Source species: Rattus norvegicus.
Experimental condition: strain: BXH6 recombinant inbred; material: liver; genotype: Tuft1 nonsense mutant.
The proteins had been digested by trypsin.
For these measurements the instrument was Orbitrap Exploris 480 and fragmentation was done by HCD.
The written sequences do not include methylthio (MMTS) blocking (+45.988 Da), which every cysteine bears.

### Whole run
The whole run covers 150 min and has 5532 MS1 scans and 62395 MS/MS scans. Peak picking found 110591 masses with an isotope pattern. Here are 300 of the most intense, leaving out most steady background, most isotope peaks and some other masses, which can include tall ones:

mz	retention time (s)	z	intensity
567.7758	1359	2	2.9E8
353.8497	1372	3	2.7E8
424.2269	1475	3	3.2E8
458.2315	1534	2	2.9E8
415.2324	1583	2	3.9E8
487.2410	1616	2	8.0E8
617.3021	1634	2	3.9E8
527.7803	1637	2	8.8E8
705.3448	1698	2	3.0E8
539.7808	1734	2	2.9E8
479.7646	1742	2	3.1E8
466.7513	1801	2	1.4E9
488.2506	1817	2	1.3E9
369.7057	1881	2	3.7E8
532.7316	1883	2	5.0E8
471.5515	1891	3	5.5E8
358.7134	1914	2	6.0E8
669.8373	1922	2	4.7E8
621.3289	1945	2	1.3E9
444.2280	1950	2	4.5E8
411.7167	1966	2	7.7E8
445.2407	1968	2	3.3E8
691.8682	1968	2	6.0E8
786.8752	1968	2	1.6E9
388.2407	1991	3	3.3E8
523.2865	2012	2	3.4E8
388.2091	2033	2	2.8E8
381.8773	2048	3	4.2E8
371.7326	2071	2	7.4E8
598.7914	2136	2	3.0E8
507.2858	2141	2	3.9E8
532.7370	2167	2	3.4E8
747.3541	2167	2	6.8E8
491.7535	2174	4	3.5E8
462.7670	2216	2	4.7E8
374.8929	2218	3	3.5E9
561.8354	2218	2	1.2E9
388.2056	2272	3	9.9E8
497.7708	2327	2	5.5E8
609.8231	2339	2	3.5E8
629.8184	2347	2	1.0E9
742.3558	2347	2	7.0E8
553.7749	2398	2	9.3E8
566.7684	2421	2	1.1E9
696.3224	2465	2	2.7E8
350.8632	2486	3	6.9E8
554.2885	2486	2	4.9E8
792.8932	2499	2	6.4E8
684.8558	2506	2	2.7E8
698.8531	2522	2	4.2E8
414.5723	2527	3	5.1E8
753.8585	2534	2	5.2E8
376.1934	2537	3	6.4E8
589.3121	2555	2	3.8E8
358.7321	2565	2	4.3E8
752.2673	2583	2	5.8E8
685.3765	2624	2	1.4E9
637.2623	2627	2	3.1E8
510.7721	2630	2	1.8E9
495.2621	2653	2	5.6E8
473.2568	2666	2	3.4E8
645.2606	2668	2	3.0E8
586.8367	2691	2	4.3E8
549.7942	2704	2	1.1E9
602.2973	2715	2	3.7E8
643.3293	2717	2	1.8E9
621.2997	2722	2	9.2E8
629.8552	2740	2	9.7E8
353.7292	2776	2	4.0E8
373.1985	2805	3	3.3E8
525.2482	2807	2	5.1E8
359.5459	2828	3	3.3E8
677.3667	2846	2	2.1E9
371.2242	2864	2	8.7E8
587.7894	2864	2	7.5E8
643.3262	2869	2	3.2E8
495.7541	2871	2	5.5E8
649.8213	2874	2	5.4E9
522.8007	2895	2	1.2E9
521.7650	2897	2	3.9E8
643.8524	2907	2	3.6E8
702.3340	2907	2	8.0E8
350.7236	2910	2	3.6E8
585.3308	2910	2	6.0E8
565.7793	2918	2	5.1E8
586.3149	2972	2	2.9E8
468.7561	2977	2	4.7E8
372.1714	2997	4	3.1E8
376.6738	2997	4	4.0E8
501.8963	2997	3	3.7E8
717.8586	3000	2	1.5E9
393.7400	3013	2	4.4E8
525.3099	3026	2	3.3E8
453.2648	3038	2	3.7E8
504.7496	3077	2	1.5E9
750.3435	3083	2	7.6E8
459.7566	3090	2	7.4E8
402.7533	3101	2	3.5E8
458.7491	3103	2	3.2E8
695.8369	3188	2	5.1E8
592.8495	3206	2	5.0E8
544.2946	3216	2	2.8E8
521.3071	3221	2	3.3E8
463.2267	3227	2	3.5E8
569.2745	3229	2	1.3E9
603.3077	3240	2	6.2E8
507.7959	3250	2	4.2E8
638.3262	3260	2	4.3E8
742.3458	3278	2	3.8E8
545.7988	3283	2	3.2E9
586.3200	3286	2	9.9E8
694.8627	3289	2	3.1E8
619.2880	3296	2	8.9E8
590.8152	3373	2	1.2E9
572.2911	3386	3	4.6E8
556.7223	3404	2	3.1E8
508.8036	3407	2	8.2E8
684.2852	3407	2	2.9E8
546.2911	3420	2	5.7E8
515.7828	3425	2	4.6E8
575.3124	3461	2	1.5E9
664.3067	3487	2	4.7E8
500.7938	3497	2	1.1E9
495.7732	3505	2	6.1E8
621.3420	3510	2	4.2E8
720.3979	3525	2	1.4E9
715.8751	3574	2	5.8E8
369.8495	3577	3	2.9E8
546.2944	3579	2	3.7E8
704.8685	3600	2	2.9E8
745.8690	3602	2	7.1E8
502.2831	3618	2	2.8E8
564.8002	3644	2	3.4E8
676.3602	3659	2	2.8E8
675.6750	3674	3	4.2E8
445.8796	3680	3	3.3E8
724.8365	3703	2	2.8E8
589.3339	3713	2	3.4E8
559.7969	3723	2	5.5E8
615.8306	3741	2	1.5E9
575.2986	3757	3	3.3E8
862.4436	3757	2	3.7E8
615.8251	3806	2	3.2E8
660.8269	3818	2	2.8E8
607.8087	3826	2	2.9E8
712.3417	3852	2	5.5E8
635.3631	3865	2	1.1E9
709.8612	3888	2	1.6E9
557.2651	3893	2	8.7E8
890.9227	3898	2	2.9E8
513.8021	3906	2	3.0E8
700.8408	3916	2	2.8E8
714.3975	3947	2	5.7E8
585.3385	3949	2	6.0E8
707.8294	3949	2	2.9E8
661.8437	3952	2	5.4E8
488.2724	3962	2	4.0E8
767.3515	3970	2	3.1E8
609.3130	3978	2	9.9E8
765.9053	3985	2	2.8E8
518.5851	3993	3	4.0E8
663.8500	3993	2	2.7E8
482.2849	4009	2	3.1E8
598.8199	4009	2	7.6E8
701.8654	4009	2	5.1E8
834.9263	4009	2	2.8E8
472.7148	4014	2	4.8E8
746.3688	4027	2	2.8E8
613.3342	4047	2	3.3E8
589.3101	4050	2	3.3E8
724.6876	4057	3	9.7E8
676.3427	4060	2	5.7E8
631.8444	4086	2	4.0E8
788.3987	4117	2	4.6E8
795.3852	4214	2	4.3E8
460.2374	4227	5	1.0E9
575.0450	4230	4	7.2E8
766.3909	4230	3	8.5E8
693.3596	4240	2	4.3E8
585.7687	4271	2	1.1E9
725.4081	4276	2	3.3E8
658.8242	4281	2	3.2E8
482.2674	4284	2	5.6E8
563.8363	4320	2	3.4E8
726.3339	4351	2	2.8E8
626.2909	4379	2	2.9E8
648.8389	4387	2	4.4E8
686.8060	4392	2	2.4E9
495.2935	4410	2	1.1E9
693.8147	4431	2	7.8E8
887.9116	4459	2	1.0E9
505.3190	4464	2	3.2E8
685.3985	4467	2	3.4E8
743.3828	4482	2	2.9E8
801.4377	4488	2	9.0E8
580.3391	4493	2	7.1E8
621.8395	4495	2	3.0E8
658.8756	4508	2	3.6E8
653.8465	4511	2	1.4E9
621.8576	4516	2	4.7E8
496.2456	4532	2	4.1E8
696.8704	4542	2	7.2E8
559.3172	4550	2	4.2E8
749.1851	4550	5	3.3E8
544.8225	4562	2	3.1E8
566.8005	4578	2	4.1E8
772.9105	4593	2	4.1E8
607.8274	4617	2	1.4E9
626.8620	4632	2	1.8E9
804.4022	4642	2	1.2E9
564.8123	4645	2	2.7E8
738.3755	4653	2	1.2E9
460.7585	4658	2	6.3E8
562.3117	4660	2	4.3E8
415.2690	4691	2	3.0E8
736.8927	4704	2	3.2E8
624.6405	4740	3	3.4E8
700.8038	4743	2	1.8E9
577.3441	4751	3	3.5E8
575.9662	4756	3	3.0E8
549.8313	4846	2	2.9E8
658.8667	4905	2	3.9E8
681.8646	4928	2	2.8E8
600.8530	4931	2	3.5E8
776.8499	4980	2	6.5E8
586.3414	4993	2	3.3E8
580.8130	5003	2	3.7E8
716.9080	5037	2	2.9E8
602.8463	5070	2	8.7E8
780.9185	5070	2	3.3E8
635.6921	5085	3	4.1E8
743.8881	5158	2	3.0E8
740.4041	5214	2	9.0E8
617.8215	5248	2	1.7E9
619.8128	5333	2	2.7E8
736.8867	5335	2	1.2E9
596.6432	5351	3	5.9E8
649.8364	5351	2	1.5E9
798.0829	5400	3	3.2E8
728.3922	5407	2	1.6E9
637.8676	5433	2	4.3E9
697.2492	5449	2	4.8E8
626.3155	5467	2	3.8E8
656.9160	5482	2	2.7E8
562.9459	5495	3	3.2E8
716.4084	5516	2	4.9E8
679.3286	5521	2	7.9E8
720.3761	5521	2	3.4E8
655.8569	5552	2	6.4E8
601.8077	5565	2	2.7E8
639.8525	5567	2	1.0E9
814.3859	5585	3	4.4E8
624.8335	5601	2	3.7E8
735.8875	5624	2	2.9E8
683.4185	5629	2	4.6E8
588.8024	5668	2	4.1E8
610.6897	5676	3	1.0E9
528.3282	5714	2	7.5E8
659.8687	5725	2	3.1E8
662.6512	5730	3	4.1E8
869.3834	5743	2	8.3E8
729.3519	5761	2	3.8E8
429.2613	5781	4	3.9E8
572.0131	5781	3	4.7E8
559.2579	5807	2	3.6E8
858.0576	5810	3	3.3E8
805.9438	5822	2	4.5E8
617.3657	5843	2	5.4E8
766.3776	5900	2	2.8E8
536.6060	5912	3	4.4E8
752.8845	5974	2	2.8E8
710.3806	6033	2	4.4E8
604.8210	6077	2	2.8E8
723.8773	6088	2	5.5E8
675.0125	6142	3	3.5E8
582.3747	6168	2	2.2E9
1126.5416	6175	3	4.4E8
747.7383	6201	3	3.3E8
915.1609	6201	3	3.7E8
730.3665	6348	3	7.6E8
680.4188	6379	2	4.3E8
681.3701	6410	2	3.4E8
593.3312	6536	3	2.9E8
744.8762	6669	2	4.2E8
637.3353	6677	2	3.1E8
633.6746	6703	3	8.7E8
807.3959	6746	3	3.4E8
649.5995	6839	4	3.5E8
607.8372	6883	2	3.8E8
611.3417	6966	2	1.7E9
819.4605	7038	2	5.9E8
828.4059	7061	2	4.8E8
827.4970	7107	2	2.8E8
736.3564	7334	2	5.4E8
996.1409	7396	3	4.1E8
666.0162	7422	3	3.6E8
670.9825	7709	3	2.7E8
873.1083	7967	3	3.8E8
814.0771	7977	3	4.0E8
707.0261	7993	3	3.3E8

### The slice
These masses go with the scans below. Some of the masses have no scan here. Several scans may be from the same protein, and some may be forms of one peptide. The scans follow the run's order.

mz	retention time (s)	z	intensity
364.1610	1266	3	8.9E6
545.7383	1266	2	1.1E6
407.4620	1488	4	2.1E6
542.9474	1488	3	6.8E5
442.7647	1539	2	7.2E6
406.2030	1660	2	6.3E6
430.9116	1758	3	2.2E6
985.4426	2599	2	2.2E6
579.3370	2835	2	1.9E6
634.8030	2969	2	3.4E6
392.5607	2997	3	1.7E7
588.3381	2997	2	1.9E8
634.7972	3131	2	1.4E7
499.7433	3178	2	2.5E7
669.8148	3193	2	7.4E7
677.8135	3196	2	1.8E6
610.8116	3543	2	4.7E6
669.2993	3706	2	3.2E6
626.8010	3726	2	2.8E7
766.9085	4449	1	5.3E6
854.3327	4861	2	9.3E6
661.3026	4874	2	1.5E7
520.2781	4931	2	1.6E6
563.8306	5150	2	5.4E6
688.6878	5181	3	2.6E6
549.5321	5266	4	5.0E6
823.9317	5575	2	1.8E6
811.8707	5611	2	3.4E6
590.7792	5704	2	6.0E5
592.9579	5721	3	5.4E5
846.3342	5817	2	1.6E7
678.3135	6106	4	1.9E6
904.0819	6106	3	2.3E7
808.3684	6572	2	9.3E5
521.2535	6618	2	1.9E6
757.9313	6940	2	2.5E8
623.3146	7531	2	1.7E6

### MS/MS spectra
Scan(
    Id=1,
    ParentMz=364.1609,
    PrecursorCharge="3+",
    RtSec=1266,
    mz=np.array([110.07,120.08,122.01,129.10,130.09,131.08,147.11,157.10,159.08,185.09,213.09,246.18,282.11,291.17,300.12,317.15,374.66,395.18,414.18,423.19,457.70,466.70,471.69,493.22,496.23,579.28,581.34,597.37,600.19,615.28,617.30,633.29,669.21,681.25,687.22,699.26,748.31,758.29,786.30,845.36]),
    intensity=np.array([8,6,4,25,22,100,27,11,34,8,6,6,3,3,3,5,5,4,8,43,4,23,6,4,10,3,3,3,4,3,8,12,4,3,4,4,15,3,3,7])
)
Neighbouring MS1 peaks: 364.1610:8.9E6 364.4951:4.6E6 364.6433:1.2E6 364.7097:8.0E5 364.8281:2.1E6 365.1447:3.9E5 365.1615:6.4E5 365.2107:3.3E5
Assignments:
  147.11 y1
  246.18 y2
  395.18 y3
  496.23 y4
  633.29 y5
  317.15 y5^2+
  748.31 y6
  374.66 y6^2+
  845.36 y7
  423.19 y7^2+
  466.70 y8^2+
  159.08 b2
  129.10 y1-H2O
  130.09 y1-NH3
  414.18 y7-H2O^2+
  457.70 y8-H2O^2+
  493.22 y9-H2O^2+
  131.08 a2
  157.10 internal SP-CO
  185.09 internal SP
  213.09 internal PD
  282.11 internal SPD-H2O
  300.12 internal SPD
  600.19 internal PDHTC
  110.07 immonium H
Potential peptides:
1. SASPDHTCVK, 99%
From: medium-chain acyl-CoA ligase (Acsm1, B5DFA3)

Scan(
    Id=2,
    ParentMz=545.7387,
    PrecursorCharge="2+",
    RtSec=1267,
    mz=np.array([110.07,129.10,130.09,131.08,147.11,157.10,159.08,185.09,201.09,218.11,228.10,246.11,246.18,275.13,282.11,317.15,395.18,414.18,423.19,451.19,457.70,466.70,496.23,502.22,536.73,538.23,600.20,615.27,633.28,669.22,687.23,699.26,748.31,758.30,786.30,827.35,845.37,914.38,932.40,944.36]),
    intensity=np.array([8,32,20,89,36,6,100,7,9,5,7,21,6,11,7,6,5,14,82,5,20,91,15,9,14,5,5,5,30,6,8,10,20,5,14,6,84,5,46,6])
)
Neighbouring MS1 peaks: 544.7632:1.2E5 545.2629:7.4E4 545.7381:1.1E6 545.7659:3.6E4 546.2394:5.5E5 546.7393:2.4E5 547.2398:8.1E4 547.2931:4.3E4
The same neutral mass as scan 1, in a different charge state and at about the same time. Recurring here: that scan's y3, y4, y5, y5^2+, y6, y7, y7^2+ and y8^2+.
Assignments:
  147.11 y1
  246.18 y2
  395.18 y3
  496.23 y4
  633.28 y5
  317.15 y5^2+
  748.31 y6
  845.37 y7
  423.19 y7^2+
  932.40 y8
  466.70 y8^2+
  502.22 y9^2+
  159.08 b2
  246.11 b3
  944.36 b9
  129.10 y1-H2O
  130.09 y1-NH3
  615.27 y5-H2O
  827.35 y7-H2O
  414.18 y7-H2O^2+
  914.38 y8-H2O
  457.70 y8-H2O^2+
  228.10 b3-H2O
  131.08 a2
  218.11 a3
  536.73 precursor-H2O^2+
  157.10 internal SP-CO
  185.09 internal SP
  451.19 internal PDHT
  699.26 internal PDHTCV
  110.07 immonium H
Potential peptides:
1. SASPDHTCVK, 99%
From: medium-chain acyl-CoA ligase (Acsm1, B5DFA3)

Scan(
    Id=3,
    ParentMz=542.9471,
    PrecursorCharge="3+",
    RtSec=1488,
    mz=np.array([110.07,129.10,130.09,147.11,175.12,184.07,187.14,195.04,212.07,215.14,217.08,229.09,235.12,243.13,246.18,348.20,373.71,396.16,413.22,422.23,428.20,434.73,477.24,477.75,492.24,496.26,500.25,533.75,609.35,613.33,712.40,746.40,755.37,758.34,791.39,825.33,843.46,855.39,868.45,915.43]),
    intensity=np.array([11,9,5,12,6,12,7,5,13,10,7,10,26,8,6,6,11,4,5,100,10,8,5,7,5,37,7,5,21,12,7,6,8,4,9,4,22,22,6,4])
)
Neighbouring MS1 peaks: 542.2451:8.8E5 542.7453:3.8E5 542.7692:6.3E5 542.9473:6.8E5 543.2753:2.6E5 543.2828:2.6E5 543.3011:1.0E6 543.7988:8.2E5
Assignments:
  147.11 y1
  500.25 y4
  613.33 y5
  712.40 y6
  215.14 b2
  915.43 b8
  129.10 y1-H2O
  130.09 y1-NH3
  187.14 a2
  110.07 immonium H
Potential peptides:
1. TIHSYQGQVISHEK, 90%
From: Melanoma inhibitory activity protein 2 (Mia2, A0A8I5ZSK4)

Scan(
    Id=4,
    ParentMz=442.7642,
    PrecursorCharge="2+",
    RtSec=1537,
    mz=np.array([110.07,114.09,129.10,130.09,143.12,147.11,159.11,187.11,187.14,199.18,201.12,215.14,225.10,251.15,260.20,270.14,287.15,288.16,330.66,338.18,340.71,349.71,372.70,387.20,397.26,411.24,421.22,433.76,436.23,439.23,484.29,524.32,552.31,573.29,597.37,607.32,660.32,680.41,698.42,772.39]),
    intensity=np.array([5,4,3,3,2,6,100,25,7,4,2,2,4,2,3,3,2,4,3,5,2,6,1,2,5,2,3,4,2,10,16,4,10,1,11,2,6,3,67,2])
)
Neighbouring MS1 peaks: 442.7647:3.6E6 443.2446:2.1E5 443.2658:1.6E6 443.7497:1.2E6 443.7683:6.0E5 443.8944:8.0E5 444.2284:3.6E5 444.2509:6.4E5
Assignments:
  147.11 y1
  260.20 y2
  397.26 y3
  484.29 y4
  597.37 y5
  698.42 y6
  349.71 y6^2+
  187.11 b2
  288.16 b3
  129.10 y1-H2O
  130.09 y1-NH3
  680.41 y6-H2O
  340.71 y6-H2O^2+
  270.14 b3-H2O
  607.32 b6-H2O
  159.11 a2
  433.76 precursor-H2O^2+
  187.14 internal TL-CO
  201.12 internal VT
  215.14 internal TL
  225.10 internal SH
  251.15 internal HI
  338.18 internal LSH
  439.23 internal TLSH
  110.07 immonium H
Potential peptides:
1. SVTLSHIK, 99%
From: Aldo-keto reductase family 1 member B7 (Akr1b7, Q5RJP0)

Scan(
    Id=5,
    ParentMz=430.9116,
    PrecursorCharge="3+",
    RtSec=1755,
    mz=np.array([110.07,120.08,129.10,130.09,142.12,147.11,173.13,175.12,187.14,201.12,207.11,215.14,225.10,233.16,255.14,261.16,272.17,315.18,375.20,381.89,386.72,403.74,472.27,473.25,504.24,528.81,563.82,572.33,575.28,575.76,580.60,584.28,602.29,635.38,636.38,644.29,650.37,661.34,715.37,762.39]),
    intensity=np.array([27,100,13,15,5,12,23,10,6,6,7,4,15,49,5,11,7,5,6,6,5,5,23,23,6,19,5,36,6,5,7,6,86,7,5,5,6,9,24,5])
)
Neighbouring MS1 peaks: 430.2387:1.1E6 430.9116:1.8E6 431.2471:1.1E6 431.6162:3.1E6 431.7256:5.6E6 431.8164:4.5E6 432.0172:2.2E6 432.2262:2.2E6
Assignments:
  175.12 y1
  650.37 y5
  403.74 y6^2+
  472.27 y7^2+
  315.18 y7^3+
  528.81 y8^2+
  572.33 y9^2+
  381.89 y9^3+
  563.82 y9-NH3^2+
  207.11 a2
  110.07 immonium H
  120.08 immonium F
Potential peptides:
1. FSLHRPQLHR, 99%
From: medium-chain acyl-CoA ligase (Acsm1, B5DFA3)

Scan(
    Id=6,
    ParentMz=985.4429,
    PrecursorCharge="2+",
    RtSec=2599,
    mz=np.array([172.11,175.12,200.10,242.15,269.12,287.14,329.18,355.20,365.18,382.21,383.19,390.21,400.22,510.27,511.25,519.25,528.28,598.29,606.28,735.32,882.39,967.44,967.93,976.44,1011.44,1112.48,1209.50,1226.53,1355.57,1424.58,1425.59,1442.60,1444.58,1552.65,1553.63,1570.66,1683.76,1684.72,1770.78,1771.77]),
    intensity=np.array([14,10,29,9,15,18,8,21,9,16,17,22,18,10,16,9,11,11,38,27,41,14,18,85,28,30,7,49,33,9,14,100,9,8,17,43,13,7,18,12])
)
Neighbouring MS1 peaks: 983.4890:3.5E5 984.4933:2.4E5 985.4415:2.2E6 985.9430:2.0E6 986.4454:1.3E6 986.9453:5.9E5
Assignments:
  175.12 y1
  390.21 y3
  519.25 y4
  606.28 y5
  735.32 y6
  882.39 y7
  1011.44 y8
  1112.48 y9
  1226.53 y10
  1355.57 y11
  1442.60 y12
  1570.66 y13
  1770.78 y15
  200.10 b2
  287.14 b3
  400.22 b4
  528.28 b5
  1209.50 y10-NH3
  1424.58 y12-H2O
  1425.59 y12-NH3
  1552.65 y13-H2O
  1553.63 y13-NH3
  269.12 b3-H2O
  382.21 b4-H2O
  383.19 b4-NH3
  510.27 b5-H2O
  511.25 b5-NH3
  598.29 b6-NH3
  172.11 a2
  976.44 precursor-H2O^2+
  242.15 internal LQ
  329.18 internal SLQ
Potential peptides:
1. QASLQSENTEFESESQR, 99%
From: Melanoma inhibitory activity protein 2 (Mia2, A0A8I5ZSK4)

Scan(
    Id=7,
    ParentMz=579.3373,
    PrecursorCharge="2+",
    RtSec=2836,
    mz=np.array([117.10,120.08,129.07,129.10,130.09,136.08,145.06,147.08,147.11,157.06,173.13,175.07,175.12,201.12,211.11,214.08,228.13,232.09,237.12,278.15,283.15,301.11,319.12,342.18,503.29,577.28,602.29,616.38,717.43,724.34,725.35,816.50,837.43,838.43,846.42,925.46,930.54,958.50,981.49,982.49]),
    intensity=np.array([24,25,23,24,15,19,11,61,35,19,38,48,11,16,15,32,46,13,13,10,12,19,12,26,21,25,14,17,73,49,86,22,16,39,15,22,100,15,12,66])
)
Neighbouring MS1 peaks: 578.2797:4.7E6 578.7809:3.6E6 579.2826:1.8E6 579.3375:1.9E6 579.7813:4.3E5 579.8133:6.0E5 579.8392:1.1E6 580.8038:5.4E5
Assignments:
  175.12 y1
  503.29 y4
  616.38 y5
  717.43 y6
  816.50 y7
  930.54 y8
  228.13 b2
  342.18 b3
  211.11 b2-NH3
Potential peptides:
1. VQNVTISQLR, 99%
From: Cytosolic endo-beta-N-acetylglucosaminidase (Engase, A6HL61)

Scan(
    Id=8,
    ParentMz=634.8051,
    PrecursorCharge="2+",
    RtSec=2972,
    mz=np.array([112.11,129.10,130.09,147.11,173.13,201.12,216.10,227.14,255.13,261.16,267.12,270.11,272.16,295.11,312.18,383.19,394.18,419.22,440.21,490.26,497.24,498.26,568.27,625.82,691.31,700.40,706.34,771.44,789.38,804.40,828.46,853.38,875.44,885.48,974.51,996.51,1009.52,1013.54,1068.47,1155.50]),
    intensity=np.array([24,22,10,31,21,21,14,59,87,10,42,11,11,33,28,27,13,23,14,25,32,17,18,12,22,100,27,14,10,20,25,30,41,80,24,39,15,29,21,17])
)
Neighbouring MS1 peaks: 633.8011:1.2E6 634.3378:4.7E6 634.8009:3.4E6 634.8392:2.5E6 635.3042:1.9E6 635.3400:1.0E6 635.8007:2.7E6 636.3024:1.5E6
Assignments:
  147.11 y1
  706.34 y6
  853.38 y7
  1068.47 y9
  1155.50 y10
  201.12 b2
  129.10 y1-H2O
  130.09 y1-NH3
  789.38 y7-CH4SO
  173.13 a2
Potential peptides:
1. LSSQM(+15.99)AEDMLK, 90%
From: Glycine C-acetyltransferase (Gcat, A0ABK0M2J0)

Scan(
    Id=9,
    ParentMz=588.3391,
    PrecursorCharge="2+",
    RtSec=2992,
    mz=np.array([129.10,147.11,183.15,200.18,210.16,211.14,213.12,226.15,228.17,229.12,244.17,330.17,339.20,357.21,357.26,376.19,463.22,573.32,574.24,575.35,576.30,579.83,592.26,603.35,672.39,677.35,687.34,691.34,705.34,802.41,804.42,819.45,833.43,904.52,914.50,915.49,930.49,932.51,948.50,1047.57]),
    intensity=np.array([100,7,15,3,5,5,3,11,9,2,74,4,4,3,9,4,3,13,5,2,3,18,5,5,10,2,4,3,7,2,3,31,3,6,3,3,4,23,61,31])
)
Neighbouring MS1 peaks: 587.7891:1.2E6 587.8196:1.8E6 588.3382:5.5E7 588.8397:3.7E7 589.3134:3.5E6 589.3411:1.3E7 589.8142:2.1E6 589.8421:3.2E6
Assignments:
  147.11 y1
  244.17 y2
  573.32 y5
  672.39 y6
  948.50 y8
  1047.57 y9
  228.17 b2
  603.35 b5
  932.51 b8
  129.10 y1-H2O
  226.15 y2-H2O
  930.49 y8-H2O
  210.16 b2-H2O
  211.14 b2-NH3
  339.20 b3-H2O
  914.50 b8-H2O
  200.18 a2
  575.35 a5
  904.52 a8
  579.83 precursor-NH3^2+
  229.12 internal VE
  330.17 internal SEL
  376.19 internal VEF
  463.22 internal EFVS
Potential peptides:
1. KVEFVSELPK, 99%
From: medium-chain acyl-CoA ligase (Acsm1, B5DFA3)

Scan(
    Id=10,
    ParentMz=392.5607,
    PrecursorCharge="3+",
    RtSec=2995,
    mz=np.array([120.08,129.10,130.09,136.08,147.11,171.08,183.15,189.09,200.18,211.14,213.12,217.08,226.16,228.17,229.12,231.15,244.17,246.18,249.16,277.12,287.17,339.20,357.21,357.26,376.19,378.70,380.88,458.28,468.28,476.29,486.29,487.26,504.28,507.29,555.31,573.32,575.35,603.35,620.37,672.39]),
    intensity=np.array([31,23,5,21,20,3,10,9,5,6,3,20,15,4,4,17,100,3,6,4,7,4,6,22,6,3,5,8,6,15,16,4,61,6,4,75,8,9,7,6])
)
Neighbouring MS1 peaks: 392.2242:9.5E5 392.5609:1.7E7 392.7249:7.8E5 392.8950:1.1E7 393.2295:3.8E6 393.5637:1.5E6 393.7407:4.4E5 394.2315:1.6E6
Same neutral mass as scan 9, at another charge and at about the same time. Recurring here: scan 9's b2, b5, y1, y2, y5 and y6.
Assignments:
  147.11 y1
  244.17 y2
  573.32 y5
  287.17 y5^2+
  672.39 y6
  228.17 b2
  357.21 b3
  504.28 b4
  603.35 b5
  129.10 y1-H2O
  130.09 y1-NH3
  226.16 y2-H2O
  468.28 y4-H2O
  555.31 y5-H2O
  211.14 b2-NH3
  339.20 b3-H2O
  200.18 a2
  476.29 a4
  189.09 internal SE-CO
  217.08 internal SE
  229.12 internal VE
  277.12 internal EF
  376.19 internal VEF
  120.08 immonium F
Potential peptides:
1. KVEFVSELPK, 99%
From: medium-chain acyl-CoA ligase (Acsm1, B5DFA3)

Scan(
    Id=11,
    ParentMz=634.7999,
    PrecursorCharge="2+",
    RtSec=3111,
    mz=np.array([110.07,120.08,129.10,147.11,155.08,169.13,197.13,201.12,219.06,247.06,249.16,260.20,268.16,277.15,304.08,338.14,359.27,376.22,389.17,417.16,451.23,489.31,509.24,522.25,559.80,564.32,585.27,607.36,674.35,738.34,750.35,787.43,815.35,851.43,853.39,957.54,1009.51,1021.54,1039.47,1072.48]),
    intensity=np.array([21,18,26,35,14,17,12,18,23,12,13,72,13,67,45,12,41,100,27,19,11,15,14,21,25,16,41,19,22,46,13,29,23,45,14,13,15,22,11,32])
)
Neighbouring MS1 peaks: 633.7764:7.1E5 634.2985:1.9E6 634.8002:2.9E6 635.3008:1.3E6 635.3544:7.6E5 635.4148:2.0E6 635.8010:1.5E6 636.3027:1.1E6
Assignments:
  147.11 y1
  509.24 y4
  738.34 y6
  851.43 y7
  1021.54 y9
  559.80 y10^2+
  247.06 b2
  304.08 b3
  417.16 b4
  129.10 y1-H2O
  674.35 y6-CH4SO
  787.43 y7-CH4SO
  957.54 y9-CH4SO
  219.06 a2
  389.17 a4
  268.16 internal PGL
Potential peptides:
1. CPGLLTQSQM(+15.99)K as its M+1 isotope, 90%
2. LSSQMAEDM(+15.99)LK, 5%

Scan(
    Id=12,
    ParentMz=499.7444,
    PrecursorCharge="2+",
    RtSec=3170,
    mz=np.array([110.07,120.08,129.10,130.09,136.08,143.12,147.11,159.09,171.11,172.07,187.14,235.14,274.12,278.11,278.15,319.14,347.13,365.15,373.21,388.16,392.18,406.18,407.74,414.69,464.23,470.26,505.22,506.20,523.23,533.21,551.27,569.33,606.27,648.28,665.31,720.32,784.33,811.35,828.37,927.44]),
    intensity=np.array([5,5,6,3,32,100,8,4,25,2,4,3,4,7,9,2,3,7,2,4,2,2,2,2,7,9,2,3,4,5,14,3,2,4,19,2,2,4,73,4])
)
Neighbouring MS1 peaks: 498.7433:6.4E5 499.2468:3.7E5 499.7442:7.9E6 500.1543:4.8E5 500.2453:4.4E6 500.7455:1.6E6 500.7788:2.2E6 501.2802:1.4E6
Assignments:
  147.11 y1
  278.15 y2
  464.23 y3
  551.27 y4
  665.31 y5
  828.37 y6
  414.69 y6^2+
  927.44 y7
  171.11 b2
  129.10 y1-H2O
  130.09 y1-NH3
  648.28 y5-NH3
  811.35 y6-NH3
  406.18 y6-NH3^2+
  143.12 a2
  274.12 internal SW
  278.11 internal YN
  347.13 internal YNS-H2O
  365.15 internal YNS
  388.16 internal NSW
  136.08 immonium Y
  159.09 immonium W
Potential peptides:
1. AVYNSWMK, 99%
From: Peroxisomal trans-2-enoyl-CoA reductase (Pecr, Q9WVK3)

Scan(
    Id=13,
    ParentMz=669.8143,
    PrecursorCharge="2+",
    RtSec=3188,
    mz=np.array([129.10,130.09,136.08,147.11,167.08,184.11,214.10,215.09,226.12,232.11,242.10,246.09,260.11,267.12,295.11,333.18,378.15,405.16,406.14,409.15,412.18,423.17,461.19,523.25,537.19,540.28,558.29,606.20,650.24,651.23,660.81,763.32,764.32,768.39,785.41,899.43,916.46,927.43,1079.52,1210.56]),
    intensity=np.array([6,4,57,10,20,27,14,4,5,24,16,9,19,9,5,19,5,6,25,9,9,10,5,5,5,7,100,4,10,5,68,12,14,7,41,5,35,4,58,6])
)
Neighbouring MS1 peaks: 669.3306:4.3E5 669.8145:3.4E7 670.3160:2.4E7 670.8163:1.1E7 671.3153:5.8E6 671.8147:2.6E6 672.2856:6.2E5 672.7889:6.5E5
Assignments:
  147.11 y1
  333.18 y3
  558.29 y5
  785.41 y7
  916.46 y8
  1079.52 y9
  1210.56 y10
  260.11 b2
  423.17 b3
  129.10 y1-H2O
  130.09 y1-NH3
  540.28 y5-H2O
  768.39 y7-NH3
  899.43 y8-NH3
  242.10 b2-H2O
  405.16 b3-H2O
  406.14 b3-NH3
  537.19 b4-NH3
  650.24 b5-H2O
  763.32 b6-H2O
  764.32 b6-NH3
  232.11 a2
  660.81 precursor-H2O^2+
  226.12 internal PQ
  246.09 internal MN
  267.12 internal MY-CO
  295.11 internal MY
  409.15 internal YMN
  412.18 internal PQGE
  136.08 immonium Y
Potential peptides:
1. QMYMNLPQGEK, 99%
From: Glutamine synthetase (Glul, P09606)

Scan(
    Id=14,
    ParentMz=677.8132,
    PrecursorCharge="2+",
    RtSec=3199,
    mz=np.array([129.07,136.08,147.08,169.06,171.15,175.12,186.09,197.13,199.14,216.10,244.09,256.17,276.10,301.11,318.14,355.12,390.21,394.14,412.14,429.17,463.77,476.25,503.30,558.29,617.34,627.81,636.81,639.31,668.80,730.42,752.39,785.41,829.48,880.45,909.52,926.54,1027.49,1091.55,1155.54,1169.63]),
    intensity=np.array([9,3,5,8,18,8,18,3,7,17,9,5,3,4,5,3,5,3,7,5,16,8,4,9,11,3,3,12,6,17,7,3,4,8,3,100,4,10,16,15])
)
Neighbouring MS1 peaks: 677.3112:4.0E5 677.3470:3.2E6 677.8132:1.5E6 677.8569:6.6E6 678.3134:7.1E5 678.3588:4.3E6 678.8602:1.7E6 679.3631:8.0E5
Assignments:
  558.29 y5
  785.41 y7
  668.80 precursor-H2O^2+
  136.08 immonium Y
Potential peptides:
1. QMYM(+15.99)NLPQGEK, 45%
2. QM(+15.99)YMNLPQGEK, 15%
3. anything else, 40%
From: Glutamine synthetase (Glul, P09606), if the peptide is right

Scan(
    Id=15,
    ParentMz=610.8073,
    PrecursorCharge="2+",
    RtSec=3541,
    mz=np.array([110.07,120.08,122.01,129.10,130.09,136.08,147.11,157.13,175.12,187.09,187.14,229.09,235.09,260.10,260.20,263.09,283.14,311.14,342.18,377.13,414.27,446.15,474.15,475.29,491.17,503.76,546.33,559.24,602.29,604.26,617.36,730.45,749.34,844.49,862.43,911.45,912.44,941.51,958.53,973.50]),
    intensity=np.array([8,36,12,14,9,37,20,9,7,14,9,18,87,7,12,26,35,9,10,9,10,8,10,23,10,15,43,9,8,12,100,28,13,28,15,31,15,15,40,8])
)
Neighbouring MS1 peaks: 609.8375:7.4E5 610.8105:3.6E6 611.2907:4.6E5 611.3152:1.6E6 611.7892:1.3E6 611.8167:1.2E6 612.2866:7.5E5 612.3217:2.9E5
Assignments:
  147.11 y1
  260.20 y2
  475.29 y4
  546.33 y5
  617.36 y6
  730.45 y7
  844.49 y8
  958.53 y9
  263.09 b2
  377.13 b3
  491.17 b4
  604.26 b5
  129.10 y1-H2O
  130.09 y1-NH3
  941.51 y9-NH3
  474.15 b4-NH3
  122.01 a1
  235.09 a2
  602.29 precursor-NH3^2+
  229.09 internal NN
  342.18 internal LNN
Potential peptides:
1. CLNNLAASQLK, 90%
From: Peptidyl-prolyl cis-trans isomerase FKBP8 (Fkbp8, Q3B7U9)

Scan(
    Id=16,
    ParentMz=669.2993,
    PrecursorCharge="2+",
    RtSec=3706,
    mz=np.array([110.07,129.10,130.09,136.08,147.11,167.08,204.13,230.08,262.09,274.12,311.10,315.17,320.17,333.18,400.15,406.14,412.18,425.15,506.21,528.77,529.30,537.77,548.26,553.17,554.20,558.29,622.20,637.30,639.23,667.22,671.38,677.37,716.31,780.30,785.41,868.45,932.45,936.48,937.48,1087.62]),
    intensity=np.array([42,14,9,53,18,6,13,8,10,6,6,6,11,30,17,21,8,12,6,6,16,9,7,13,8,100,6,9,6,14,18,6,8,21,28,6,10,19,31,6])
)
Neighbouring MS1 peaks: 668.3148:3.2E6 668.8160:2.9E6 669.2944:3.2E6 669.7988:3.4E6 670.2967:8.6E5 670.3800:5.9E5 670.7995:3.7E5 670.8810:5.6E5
Against scan 13, the neutral mass is about 1.03 Da lighter. Recurring here: scan 13's y1, y3, y5 and y7.
Assignments:
  147.11 y1
  333.18 y3
  558.29 y5
  671.38 y6
  785.41 y7
  932.45 y8
  548.26 y9^2+
  406.14 b3
  553.17 b4
  667.22 b5
  780.30 b6
  129.10 y1-H2O
  130.09 y1-NH3
  315.17 y3-H2O
  868.45 y8-CH4SO
  716.31 b6-CH4SO
  637.30 precursor-CH4SO^2+
  262.09 internal M(+15.99)N
  311.10 internal YM(+15.99)
  412.18 internal PQGE
  425.15 internal YM(+15.99)N
  136.08 immonium Y
Potential peptides:
1. (-17.03)-QMYM(+15.99)NLPQGEK, 98%
From: Glutamine synthetase (Glul, P09606)

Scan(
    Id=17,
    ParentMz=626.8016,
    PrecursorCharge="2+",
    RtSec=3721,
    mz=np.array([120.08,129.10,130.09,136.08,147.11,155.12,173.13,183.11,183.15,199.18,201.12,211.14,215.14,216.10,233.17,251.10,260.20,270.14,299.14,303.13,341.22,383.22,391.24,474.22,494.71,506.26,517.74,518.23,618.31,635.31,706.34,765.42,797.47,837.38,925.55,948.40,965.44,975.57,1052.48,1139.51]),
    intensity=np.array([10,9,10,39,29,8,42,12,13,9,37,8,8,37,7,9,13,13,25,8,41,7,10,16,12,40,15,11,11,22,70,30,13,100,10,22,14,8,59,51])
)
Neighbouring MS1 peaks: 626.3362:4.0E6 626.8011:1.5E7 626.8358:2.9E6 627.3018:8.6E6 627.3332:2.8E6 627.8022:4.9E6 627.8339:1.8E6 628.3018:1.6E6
Compared with scan 8, the neutral mass is about 16.01 Da lighter. Shared peaks include that scan's b2, y1 and y6. Shifted by that mass: scan 8's y7 to 837.38, y9 to 1052.48, y10 to 1139.51.
Assignments:
  147.11 y1
  260.20 y2
  391.24 y3
  506.26 y4
  635.31 y5
  706.34 y6
  837.38 y7
  965.44 y8
  1052.48 y9
  1139.51 y10
  201.12 b2
  129.10 y1-H2O
  130.09 y1-NH3
  474.22 y8-H2O^2+
  517.74 y9-H2O^2+
  518.23 y9-NH3^2+
  183.11 b2-H2O
  270.14 b3-H2O
  173.13 a2
  216.10 internal SQ
  303.13 internal SSQ
Potential peptides:
1. LSSQMAEDMLK, 99%
From: Glycine C-acetyltransferase (Gcat, A0ABK0M2J0)

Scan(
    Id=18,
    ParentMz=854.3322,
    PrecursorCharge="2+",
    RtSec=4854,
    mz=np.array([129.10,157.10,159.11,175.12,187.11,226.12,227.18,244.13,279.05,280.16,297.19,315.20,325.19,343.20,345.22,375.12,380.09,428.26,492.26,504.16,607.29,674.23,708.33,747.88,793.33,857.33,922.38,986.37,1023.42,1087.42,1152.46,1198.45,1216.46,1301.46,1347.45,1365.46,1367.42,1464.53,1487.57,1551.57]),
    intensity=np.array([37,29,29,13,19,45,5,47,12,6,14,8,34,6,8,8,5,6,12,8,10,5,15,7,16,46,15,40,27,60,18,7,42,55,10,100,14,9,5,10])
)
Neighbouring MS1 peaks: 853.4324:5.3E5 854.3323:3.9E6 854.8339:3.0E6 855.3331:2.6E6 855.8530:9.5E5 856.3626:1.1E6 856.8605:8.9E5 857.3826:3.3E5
Assignments:
  175.12 y1
  345.22 y3
  492.26 y4
  607.29 y5
  708.33 y6
  857.33 y7
  986.37 y8
  1087.42 y9
  1216.46 y10
  1365.46 y11
  1464.53 y12
  1551.57 y13
  157.10 b2
  244.13 b3
  343.20 b4
  428.26 y4-CH4SO
  793.33 y7-CH4SO
  922.38 y8-CH4SO
  1023.42 y9-CH4SO
  1152.46 y10-CH4SO
  1198.45 y10-H2O
  1301.46 y11-CH4SO
  1347.45 y11-H2O
  674.23 y11-H2O^2+
  1487.57 y13-CH4SO
  226.12 b3-H2O
  325.19 b4-H2O
  129.10 a2
  315.20 a4
  159.11 internal VS-CO
  187.11 internal VS
  279.05 internal CE
  380.09 internal CET
Potential peptides:
1. GVSVCETECTDM(+15.99)GLR, 99%
From: Mitochondrial amidoxime reducing component 2 (Mtarc2, O88994)

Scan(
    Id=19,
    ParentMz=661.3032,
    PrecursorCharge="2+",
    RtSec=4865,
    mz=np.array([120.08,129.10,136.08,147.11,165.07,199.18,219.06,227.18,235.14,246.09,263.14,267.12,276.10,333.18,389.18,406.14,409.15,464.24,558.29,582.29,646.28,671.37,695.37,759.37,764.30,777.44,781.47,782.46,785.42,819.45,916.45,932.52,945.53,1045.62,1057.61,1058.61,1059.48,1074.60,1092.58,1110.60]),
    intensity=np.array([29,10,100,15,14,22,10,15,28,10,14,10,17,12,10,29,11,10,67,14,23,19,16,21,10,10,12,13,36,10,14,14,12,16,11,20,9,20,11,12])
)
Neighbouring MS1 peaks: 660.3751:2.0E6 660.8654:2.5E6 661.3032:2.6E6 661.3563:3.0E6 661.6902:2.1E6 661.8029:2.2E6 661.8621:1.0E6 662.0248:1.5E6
Relative to scan 16, the neutral mass is about 15.99 Da lighter. Shared peaks include that scan's b3, y1, y3, y5, y6 and y7. Shifted by that mass: scan 16's y8 to 916.45.
Assignments:
  147.11 y1
  333.18 y3
  558.29 y5
  671.37 y6
  785.42 y7
  916.45 y8
  406.14 b3
  129.10 y1-H2O
  409.15 internal YMN
  136.08 immonium Y
Potential peptides:
1. (-17.03)-QMYMNLPQGEK, 99%
From: Glutamine synthetase (Glul, P09606)

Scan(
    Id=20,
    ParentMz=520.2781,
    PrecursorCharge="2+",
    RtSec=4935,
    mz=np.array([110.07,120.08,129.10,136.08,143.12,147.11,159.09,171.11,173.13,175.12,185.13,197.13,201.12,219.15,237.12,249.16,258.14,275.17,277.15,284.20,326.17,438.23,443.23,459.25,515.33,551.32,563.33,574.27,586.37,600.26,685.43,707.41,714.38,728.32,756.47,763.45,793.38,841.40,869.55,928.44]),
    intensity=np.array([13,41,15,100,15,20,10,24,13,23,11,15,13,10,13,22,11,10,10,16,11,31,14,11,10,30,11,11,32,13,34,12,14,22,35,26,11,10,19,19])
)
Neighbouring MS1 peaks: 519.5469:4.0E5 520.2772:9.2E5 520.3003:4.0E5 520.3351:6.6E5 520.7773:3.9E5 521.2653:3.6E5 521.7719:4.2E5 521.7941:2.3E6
Assignments:
  147.11 y1
  275.17 y2
  438.23 y3
  551.32 y4
  714.38 y5
  326.17 b3
  129.10 y1-H2O
  258.14 y2-NH3
  197.13 a2
  136.08 immonium Y
Potential peptides:
1. (-17.03)-QLTYIYQK, 99%
From: Peroxisomal carnitine O-octanoyltransferase (Crot, P11466)

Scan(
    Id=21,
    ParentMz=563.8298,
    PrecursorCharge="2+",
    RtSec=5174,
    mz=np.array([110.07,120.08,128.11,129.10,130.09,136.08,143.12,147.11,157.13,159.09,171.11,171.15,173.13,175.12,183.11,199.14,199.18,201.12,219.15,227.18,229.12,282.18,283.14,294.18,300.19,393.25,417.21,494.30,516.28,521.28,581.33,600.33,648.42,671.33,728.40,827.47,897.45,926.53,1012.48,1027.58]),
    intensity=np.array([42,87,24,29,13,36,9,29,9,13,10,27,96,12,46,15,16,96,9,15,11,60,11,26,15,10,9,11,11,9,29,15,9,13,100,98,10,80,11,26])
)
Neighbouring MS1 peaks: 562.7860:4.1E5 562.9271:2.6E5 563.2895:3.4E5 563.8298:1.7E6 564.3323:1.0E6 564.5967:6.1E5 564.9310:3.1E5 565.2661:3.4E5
Assignments:
  147.11 y1
  294.18 y2
  393.25 y3
  494.30 y4
  581.33 y5
  728.40 y6
  827.47 y7
  926.53 y8
  1027.58 y9
  201.12 b2
  300.19 b3
  129.10 y1-H2O
  130.09 y1-NH3
  183.11 b2-H2O
  282.18 b3-H2O
  173.13 a2
  171.15 internal VV-CO
  199.14 internal VV
  120.08 immonium F
Potential peptides:
1. VTVVFSTVFK, 99%
From: Actin-related protein 2/3 complex subunit 2 (Arpc2, P85970)

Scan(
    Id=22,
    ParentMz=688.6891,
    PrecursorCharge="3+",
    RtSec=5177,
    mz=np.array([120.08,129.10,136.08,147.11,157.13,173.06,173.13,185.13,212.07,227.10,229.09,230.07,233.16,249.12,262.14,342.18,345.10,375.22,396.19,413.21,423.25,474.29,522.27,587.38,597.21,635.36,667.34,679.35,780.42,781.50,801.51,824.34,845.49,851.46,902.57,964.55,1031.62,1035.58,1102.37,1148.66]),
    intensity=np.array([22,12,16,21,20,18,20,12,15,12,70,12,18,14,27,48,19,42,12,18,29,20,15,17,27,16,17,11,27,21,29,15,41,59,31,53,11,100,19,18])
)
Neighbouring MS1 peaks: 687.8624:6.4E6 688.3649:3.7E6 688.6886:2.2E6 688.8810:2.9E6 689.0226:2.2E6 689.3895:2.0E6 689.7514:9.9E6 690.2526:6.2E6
Assignments:
  522.27 y4
  635.36 y5
  845.49 y7
  423.25 y7^2+
  185.13 b2
  781.50 y7-CH4SO
  157.13 a2
  136.08 immonium Y
Potential peptides:
1. ALGGASGGYTTGPEPLISLM(+15.99)R, 60%
2. anything else, 40%
From: Glycine C-acetyltransferase (Gcat, A0ABK0M2J0), if the peptide is right
Probable second peptide in the scan: NNIALALEVTYR, charge 2, m/z 688.89; its peaks: b2 229.09, b3 342.18, b4 413.21, y5 667.34, y6 780.42, y7 851.46, y8 964.55, y9 1035.58, y10 1148.66

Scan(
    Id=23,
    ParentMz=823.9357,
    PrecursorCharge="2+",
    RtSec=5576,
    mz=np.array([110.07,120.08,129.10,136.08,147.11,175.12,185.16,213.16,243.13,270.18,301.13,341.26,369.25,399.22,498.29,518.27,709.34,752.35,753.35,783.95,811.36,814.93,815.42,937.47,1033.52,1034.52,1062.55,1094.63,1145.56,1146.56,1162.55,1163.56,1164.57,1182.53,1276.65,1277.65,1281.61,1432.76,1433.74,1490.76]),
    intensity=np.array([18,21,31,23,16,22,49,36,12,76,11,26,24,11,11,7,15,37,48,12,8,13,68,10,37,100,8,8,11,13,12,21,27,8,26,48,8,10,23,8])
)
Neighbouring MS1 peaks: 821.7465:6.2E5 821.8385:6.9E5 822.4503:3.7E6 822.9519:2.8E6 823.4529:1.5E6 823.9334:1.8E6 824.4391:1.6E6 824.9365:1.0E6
Assignments:
  175.12 y1
  1277.65 y11
  1490.76 y13
  1094.63 b9
  814.93 precursor-H2O^2+
  815.42 precursor-NH3^2+
Potential peptides:
1. RVNQAIWLLCTGAR, 70%
2. anything else, 30%
From: Small ribosomal subunit protein uS7 (Rps5, P24050), if the peptide is right
Probable second peptide in the scan: VIGVLEPLAPEDYTK, charge 2, m/z 822.45; its peaks: y1 147.11, b2 213.16, b3 270.18, b4 369.25, y6 752.35, y9 1033.52

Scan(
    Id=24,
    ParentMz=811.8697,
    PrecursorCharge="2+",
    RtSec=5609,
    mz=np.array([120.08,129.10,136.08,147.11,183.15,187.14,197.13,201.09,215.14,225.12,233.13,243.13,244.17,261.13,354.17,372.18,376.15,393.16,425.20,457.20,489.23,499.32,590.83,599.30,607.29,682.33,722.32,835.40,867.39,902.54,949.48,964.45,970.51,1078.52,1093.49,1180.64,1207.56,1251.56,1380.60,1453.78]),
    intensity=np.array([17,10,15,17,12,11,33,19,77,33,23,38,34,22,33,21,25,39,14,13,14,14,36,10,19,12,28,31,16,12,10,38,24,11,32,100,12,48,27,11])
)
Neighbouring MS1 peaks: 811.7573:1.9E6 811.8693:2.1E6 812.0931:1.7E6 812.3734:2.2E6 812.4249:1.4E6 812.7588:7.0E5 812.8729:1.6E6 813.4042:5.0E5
Assignments:
  147.11 y1
  244.17 y2
  393.16 y3
  607.29 y5
  722.32 y6
  835.40 y7
  964.45 y8
  1093.49 y9
  1251.56 y11
  1380.60 y12
  243.13 b2
  372.18 b3
  129.10 y1-H2O
  225.12 b2-H2O
  354.17 b3-H2O
  215.14 a2
  201.09 internal EA
Potential peptides:
1. ELEASEELDTICPK, 99%
From: Glutaredoxin-3 (Glrx3, Q9JLZ1)
Probable second peptide in the scan: M(+15.99)LDLYSQISSVPIGYNHPALAK, charge 3, m/z 811.76; its peaks: b2 261.13, b3 376.15, b4 489.23, y5 499.32, b7 867.39, y9 970.51, y14 1453.78

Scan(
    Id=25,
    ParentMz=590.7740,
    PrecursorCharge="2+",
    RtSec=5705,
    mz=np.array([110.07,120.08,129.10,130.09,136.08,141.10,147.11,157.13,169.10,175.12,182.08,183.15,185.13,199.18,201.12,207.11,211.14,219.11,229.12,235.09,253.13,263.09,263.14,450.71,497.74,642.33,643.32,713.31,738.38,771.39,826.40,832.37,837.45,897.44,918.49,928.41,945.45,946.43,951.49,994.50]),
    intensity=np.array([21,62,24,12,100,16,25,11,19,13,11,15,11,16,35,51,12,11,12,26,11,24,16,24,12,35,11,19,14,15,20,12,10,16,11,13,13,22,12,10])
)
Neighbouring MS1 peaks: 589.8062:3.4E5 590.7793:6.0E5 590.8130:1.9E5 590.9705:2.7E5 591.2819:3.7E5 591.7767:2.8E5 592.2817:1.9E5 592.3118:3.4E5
Assignments:
  175.12 y1
  713.31 y5
  826.40 y6
  897.44 y7
  994.50 y8
  497.74 y8^2+
  120.08 immonium F
Potential peptides:
1. ADPALCFLER, 90%
From: Chromodomain-helicase-DNA-binding protein 7 (Chd7, D3ZAP7)

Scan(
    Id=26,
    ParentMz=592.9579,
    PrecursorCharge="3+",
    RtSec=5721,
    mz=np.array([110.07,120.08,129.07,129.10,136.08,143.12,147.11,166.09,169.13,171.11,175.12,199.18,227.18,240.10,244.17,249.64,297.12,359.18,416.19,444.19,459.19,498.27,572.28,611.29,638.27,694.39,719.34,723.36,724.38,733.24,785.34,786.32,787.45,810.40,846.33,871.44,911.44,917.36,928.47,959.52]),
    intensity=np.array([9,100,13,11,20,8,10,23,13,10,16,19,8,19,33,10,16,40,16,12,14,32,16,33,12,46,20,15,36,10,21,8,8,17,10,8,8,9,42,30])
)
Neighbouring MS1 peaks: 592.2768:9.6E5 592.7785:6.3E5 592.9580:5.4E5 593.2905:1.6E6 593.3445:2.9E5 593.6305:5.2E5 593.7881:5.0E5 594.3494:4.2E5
Assignments:
  147.11 y1
  244.17 y2
  723.36 y7
  810.40 y8
  911.44 y9
  459.19 b4
  572.28 b5
  719.34 b6
  129.10 y1-H2O
  120.08 immonium F
  136.08 immonium Y
Potential peptides:
1. DPM(+15.99)VIFFTSGTTGYPK, 99%
From: medium-chain acyl-CoA ligase (Acsm1, B5DFA3)

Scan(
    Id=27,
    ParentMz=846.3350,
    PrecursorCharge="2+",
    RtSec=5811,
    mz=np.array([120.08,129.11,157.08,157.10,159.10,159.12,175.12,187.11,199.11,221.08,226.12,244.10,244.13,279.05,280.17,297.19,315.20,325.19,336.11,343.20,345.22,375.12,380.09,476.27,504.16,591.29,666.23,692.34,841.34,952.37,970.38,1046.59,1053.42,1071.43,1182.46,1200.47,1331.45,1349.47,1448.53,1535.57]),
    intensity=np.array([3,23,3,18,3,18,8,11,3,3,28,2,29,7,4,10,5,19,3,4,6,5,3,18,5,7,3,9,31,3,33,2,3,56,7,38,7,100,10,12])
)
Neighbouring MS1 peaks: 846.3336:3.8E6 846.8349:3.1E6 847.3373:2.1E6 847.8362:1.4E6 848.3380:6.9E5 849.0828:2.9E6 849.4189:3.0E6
Compared with scan 18, the neutral mass is about 15.99 Da lighter. Recurring here: scan 18's b4 and y3. Shifted by that mass: that scan's y4 to 476.27, y5 to 591.29, y6 to 692.34, y7 to 841.34, y8 to 970.38.
Assignments:
  345.22 y3
  476.27 y4
  591.29 y5
  692.34 y6
  841.34 y7
  970.38 y8
  1071.43 y9
  1200.47 y10
  1349.47 y11
  1448.53 y12
  1535.57 y13
  343.20 b4
  952.37 y8-H2O
  1053.42 y9-H2O
  1182.46 y10-H2O
  1331.45 y11-H2O
  666.23 y11-H2O^2+
  325.19 b4-H2O
  315.20 a4
  279.05 internal CE
  380.09 internal CET
Potential peptides:
1. GVSVCETECTDMGLR, 99%
From: Mitochondrial amidoxime reducing component 2 (Mtarc2, O88994)

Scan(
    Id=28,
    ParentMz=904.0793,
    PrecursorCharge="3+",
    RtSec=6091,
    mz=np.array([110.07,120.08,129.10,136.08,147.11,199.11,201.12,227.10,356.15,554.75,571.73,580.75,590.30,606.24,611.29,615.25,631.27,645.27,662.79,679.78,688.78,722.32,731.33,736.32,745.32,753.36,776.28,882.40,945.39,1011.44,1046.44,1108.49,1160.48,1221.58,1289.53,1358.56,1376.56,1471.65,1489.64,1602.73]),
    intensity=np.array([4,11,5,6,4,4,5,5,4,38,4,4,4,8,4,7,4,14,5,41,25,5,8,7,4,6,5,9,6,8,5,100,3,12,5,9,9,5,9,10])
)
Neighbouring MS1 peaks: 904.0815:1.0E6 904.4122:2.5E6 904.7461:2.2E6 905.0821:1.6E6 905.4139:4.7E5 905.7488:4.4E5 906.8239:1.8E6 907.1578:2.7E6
Assignments:
  147.11 y1
  590.30 y4
  753.36 y5
  882.40 y6
  1011.44 y7
  1108.49 y8
  554.75 y8^2+
  1221.58 y9
  611.29 y9^2+
  945.39 b8
  1046.44 b9
  1160.48 b11
  580.75 b11^2+
  1289.53 b12
  645.27 b12^2+
  1376.56 b13
  688.78 b13^2+
  1489.64 b14
  745.32 b14^2+
  1602.73 b15
  129.10 y1-H2O
  1358.56 b13-H2O
  679.78 b13-H2O^2+
  199.11 internal PT
  201.12 internal SL
  227.10 internal PE
  356.15 internal PEE
  110.07 immonium H
  120.08 immonium F
  136.08 immonium Y
Potential peptides:
1. FPTLEHCATGGESLLPEEYEQWK, 99%
From: medium-chain acyl-CoA ligase (Acsm1, B5DFA3)

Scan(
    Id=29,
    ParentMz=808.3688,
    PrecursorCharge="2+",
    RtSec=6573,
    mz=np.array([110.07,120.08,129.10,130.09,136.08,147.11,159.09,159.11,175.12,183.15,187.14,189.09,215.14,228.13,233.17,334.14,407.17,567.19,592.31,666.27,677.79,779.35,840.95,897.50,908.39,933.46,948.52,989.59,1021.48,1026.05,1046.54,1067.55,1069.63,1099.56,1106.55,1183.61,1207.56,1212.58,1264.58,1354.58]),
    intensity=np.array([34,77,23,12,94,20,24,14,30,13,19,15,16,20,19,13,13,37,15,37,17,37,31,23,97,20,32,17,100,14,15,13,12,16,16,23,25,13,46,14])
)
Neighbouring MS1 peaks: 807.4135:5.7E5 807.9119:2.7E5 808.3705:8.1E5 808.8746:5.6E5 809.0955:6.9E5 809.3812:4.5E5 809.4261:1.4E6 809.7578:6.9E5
Assignments:
  175.12 y1
  666.27 y6
  779.35 y7
  908.39 y8
  1021.48 y9
  1207.56 y10
  1264.58 y11
  189.09 b2
  1106.55 b10
  334.14 b3-H2O
  407.17 internal YGW
  136.08 immonium Y
  159.09 immonium W
Potential peptides:
1. TSYGWIEIVGCADR, 99%
From: Glycine--tRNA ligase (Gars1, Q5I0G4)

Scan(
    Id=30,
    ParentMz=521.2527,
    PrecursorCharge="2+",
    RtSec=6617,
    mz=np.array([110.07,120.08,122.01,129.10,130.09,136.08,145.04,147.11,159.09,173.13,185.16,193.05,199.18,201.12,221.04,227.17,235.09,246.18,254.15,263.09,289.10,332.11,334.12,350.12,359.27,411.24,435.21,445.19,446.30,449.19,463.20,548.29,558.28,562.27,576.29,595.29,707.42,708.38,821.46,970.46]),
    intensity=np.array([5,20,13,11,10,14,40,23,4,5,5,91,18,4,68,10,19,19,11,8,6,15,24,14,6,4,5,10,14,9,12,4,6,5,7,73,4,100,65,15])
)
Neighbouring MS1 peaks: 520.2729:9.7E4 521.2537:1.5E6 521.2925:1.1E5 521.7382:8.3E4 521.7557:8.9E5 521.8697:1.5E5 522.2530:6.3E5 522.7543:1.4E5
Assignments:
  147.11 y1
  246.18 y2
  359.27 y3
  446.30 y4
  595.29 y5
  708.38 y6
  821.46 y7
  411.24 y7^2+
  970.46 y8
  221.04 b2
  334.12 b3
  129.10 y1-H2O
  130.09 y1-NH3
  193.05 a2
  173.13 internal SL-CO
  199.18 internal LL-CO
  201.12 internal SL
  227.17 internal LL
  235.09 internal CL-CO
  263.09 internal CL
  332.11 internal LCS-H2O
  350.12 internal LCS
  449.19 internal CSLV
  463.20 internal LLCS
Potential peptides:
1. ACLLCSLVK, 99%
From: SPT4 homolog, DSIF elongation factor subunit (Supt4h1, B5DEM7)

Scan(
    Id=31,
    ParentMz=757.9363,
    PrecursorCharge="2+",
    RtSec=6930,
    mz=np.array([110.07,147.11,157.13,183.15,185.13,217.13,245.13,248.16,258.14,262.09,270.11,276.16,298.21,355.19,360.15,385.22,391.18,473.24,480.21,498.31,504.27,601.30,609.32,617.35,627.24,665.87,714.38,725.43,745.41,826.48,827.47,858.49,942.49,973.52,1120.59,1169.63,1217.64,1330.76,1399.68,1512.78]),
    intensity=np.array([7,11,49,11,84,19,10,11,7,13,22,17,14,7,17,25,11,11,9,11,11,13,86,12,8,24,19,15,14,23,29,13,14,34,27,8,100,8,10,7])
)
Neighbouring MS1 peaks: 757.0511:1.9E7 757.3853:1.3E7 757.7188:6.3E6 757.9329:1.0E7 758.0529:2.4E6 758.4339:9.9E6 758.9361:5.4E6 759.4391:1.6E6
Assignments:
  147.11 y1
  276.16 y2
  391.18 y3
  504.27 y4
  617.35 y5
  745.41 y6
  858.49 y7
  973.52 y8
  1120.59 y9
  1217.64 y10
  609.32 y10^2+
  665.87 y11^2+
  185.13 b2
  298.21 b3
  258.14 y2-H2O
  157.13 a2
  217.13 internal PF-CO
  245.13 internal PF
  360.15 internal PFD
  473.24 internal LPFD
  601.30 internal PFDIQ
  714.38 internal PFDIQI
Potential peptides:
1. AILPFDIQIIDEK, 90%
From: medium-chain acyl-CoA ligase (Acsm1, B5DFA3)

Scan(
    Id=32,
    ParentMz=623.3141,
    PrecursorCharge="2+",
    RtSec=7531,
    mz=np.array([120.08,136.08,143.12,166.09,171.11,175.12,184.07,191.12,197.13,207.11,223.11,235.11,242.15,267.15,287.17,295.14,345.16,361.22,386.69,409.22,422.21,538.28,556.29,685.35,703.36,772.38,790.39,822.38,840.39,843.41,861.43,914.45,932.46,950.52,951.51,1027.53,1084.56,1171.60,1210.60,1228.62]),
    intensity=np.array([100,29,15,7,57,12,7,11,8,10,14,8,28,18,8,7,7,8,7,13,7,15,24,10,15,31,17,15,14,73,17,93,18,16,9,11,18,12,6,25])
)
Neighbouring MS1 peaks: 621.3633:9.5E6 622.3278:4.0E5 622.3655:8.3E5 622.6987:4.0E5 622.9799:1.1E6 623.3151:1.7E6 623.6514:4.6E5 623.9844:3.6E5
Assignments:
  175.12 y1
  932.46 y8
  556.29 b5
  843.41 b7
  538.28 b5-H2O
Potential peptides:
1. AKNQNMRGNGR, 35%
2. anything else, 65%
From: Decapping mRNA 2 (Dcp2, A0A096MK19), if the peptide is right

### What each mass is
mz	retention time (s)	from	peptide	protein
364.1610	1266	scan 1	SASPDHTCVK	Acsm1
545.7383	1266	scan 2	SASPDHTCVK	Acsm1
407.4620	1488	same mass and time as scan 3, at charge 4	TIHSYQGQVISHEK	Mia2
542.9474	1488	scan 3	TIHSYQGQVISHEK	Mia2
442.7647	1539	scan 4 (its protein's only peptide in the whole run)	SVTLSHIK	Akr1b7 (rests on one peptide)
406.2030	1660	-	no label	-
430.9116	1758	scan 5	FSLHRPQLHR	Acsm1
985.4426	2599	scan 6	QASLQSENTEFESESQR	Mia2
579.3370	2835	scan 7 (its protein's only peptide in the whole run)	VQNVTISQLR	Engase (rests on one peptide)
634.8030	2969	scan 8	LSSQM(+15.99)AEDMLK	Gcat
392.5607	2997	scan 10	KVEFVSELPK	Acsm1
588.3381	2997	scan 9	KVEFVSELPK	Acsm1
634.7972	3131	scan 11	CPGLLTQSQM(+15.99)K as its M+1 isotope	-
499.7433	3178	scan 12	AVYNSWMK	Pecr
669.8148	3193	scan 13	QMYMNLPQGEK	Glul
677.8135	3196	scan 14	QMYM(+15.99)NLPQGEK (only a guess)	Glul, if the peptide is right
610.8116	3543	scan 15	CLNNLAASQLK	Fkbp8
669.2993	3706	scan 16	(-17.03)-QMYM(+15.99)NLPQGEK	Glul
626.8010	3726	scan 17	LSSQMAEDMLK	Gcat
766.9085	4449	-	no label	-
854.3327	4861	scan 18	GVSVCETECTDM(+15.99)GLR	Mtarc2
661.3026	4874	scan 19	(-17.03)-QMYMNLPQGEK	Glul
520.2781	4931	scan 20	(-17.03)-QLTYIYQK	Crot
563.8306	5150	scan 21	VTVVFSTVFK	Arpc2
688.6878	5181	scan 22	ALGGASGGYTTGPEPLISLM(+15.99)R (uncertain)	Gcat, if the peptide is right
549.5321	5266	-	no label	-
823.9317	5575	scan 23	RVNQAIWLLCTGAR (uncertain)	Rps5, if the peptide is right
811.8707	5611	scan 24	ELEASEELDTICPK	Glrx3
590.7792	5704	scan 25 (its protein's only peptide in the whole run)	ADPALCFLER	Chd7 (rests on one peptide)
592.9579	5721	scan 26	DPM(+15.99)VIFFTSGTTGYPK	Acsm1
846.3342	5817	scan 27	GVSVCETECTDMGLR	Mtarc2
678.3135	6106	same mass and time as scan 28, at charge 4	FPTLEHCATGGESLLPEEYEQWK	Acsm1
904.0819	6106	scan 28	FPTLEHCATGGESLLPEEYEQWK	Acsm1
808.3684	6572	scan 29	TSYGWIEIVGCADR	Gars1
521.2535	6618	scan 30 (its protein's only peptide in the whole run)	ACLLCSLVK	Supt4h1 (rests on one peptide)
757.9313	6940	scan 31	AILPFDIQIIDEK	Acsm1
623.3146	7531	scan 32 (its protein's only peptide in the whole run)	AKNQNMRGNGR (only a guess)	Dcp2, if the peptide is right (rests on one peptide)

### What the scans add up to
- Scans 1, 2, 5, 9, 10, 26, 28 and 31: 6 peptides of medium-chain acyl-CoA ligase (Acsm1, B5DFA3). These scans cover residues 20-29, 205-214, 219-234, 334-356, 392-404 and 549-558 of its 577 residues.
- Scans 3 and 6: 2 peptides of Melanoma inhibitory activity protein 2 (Mia2, A0A8I5ZSK4). These scans cover residues 965-981 and 1049-1062 of its 1405 residues.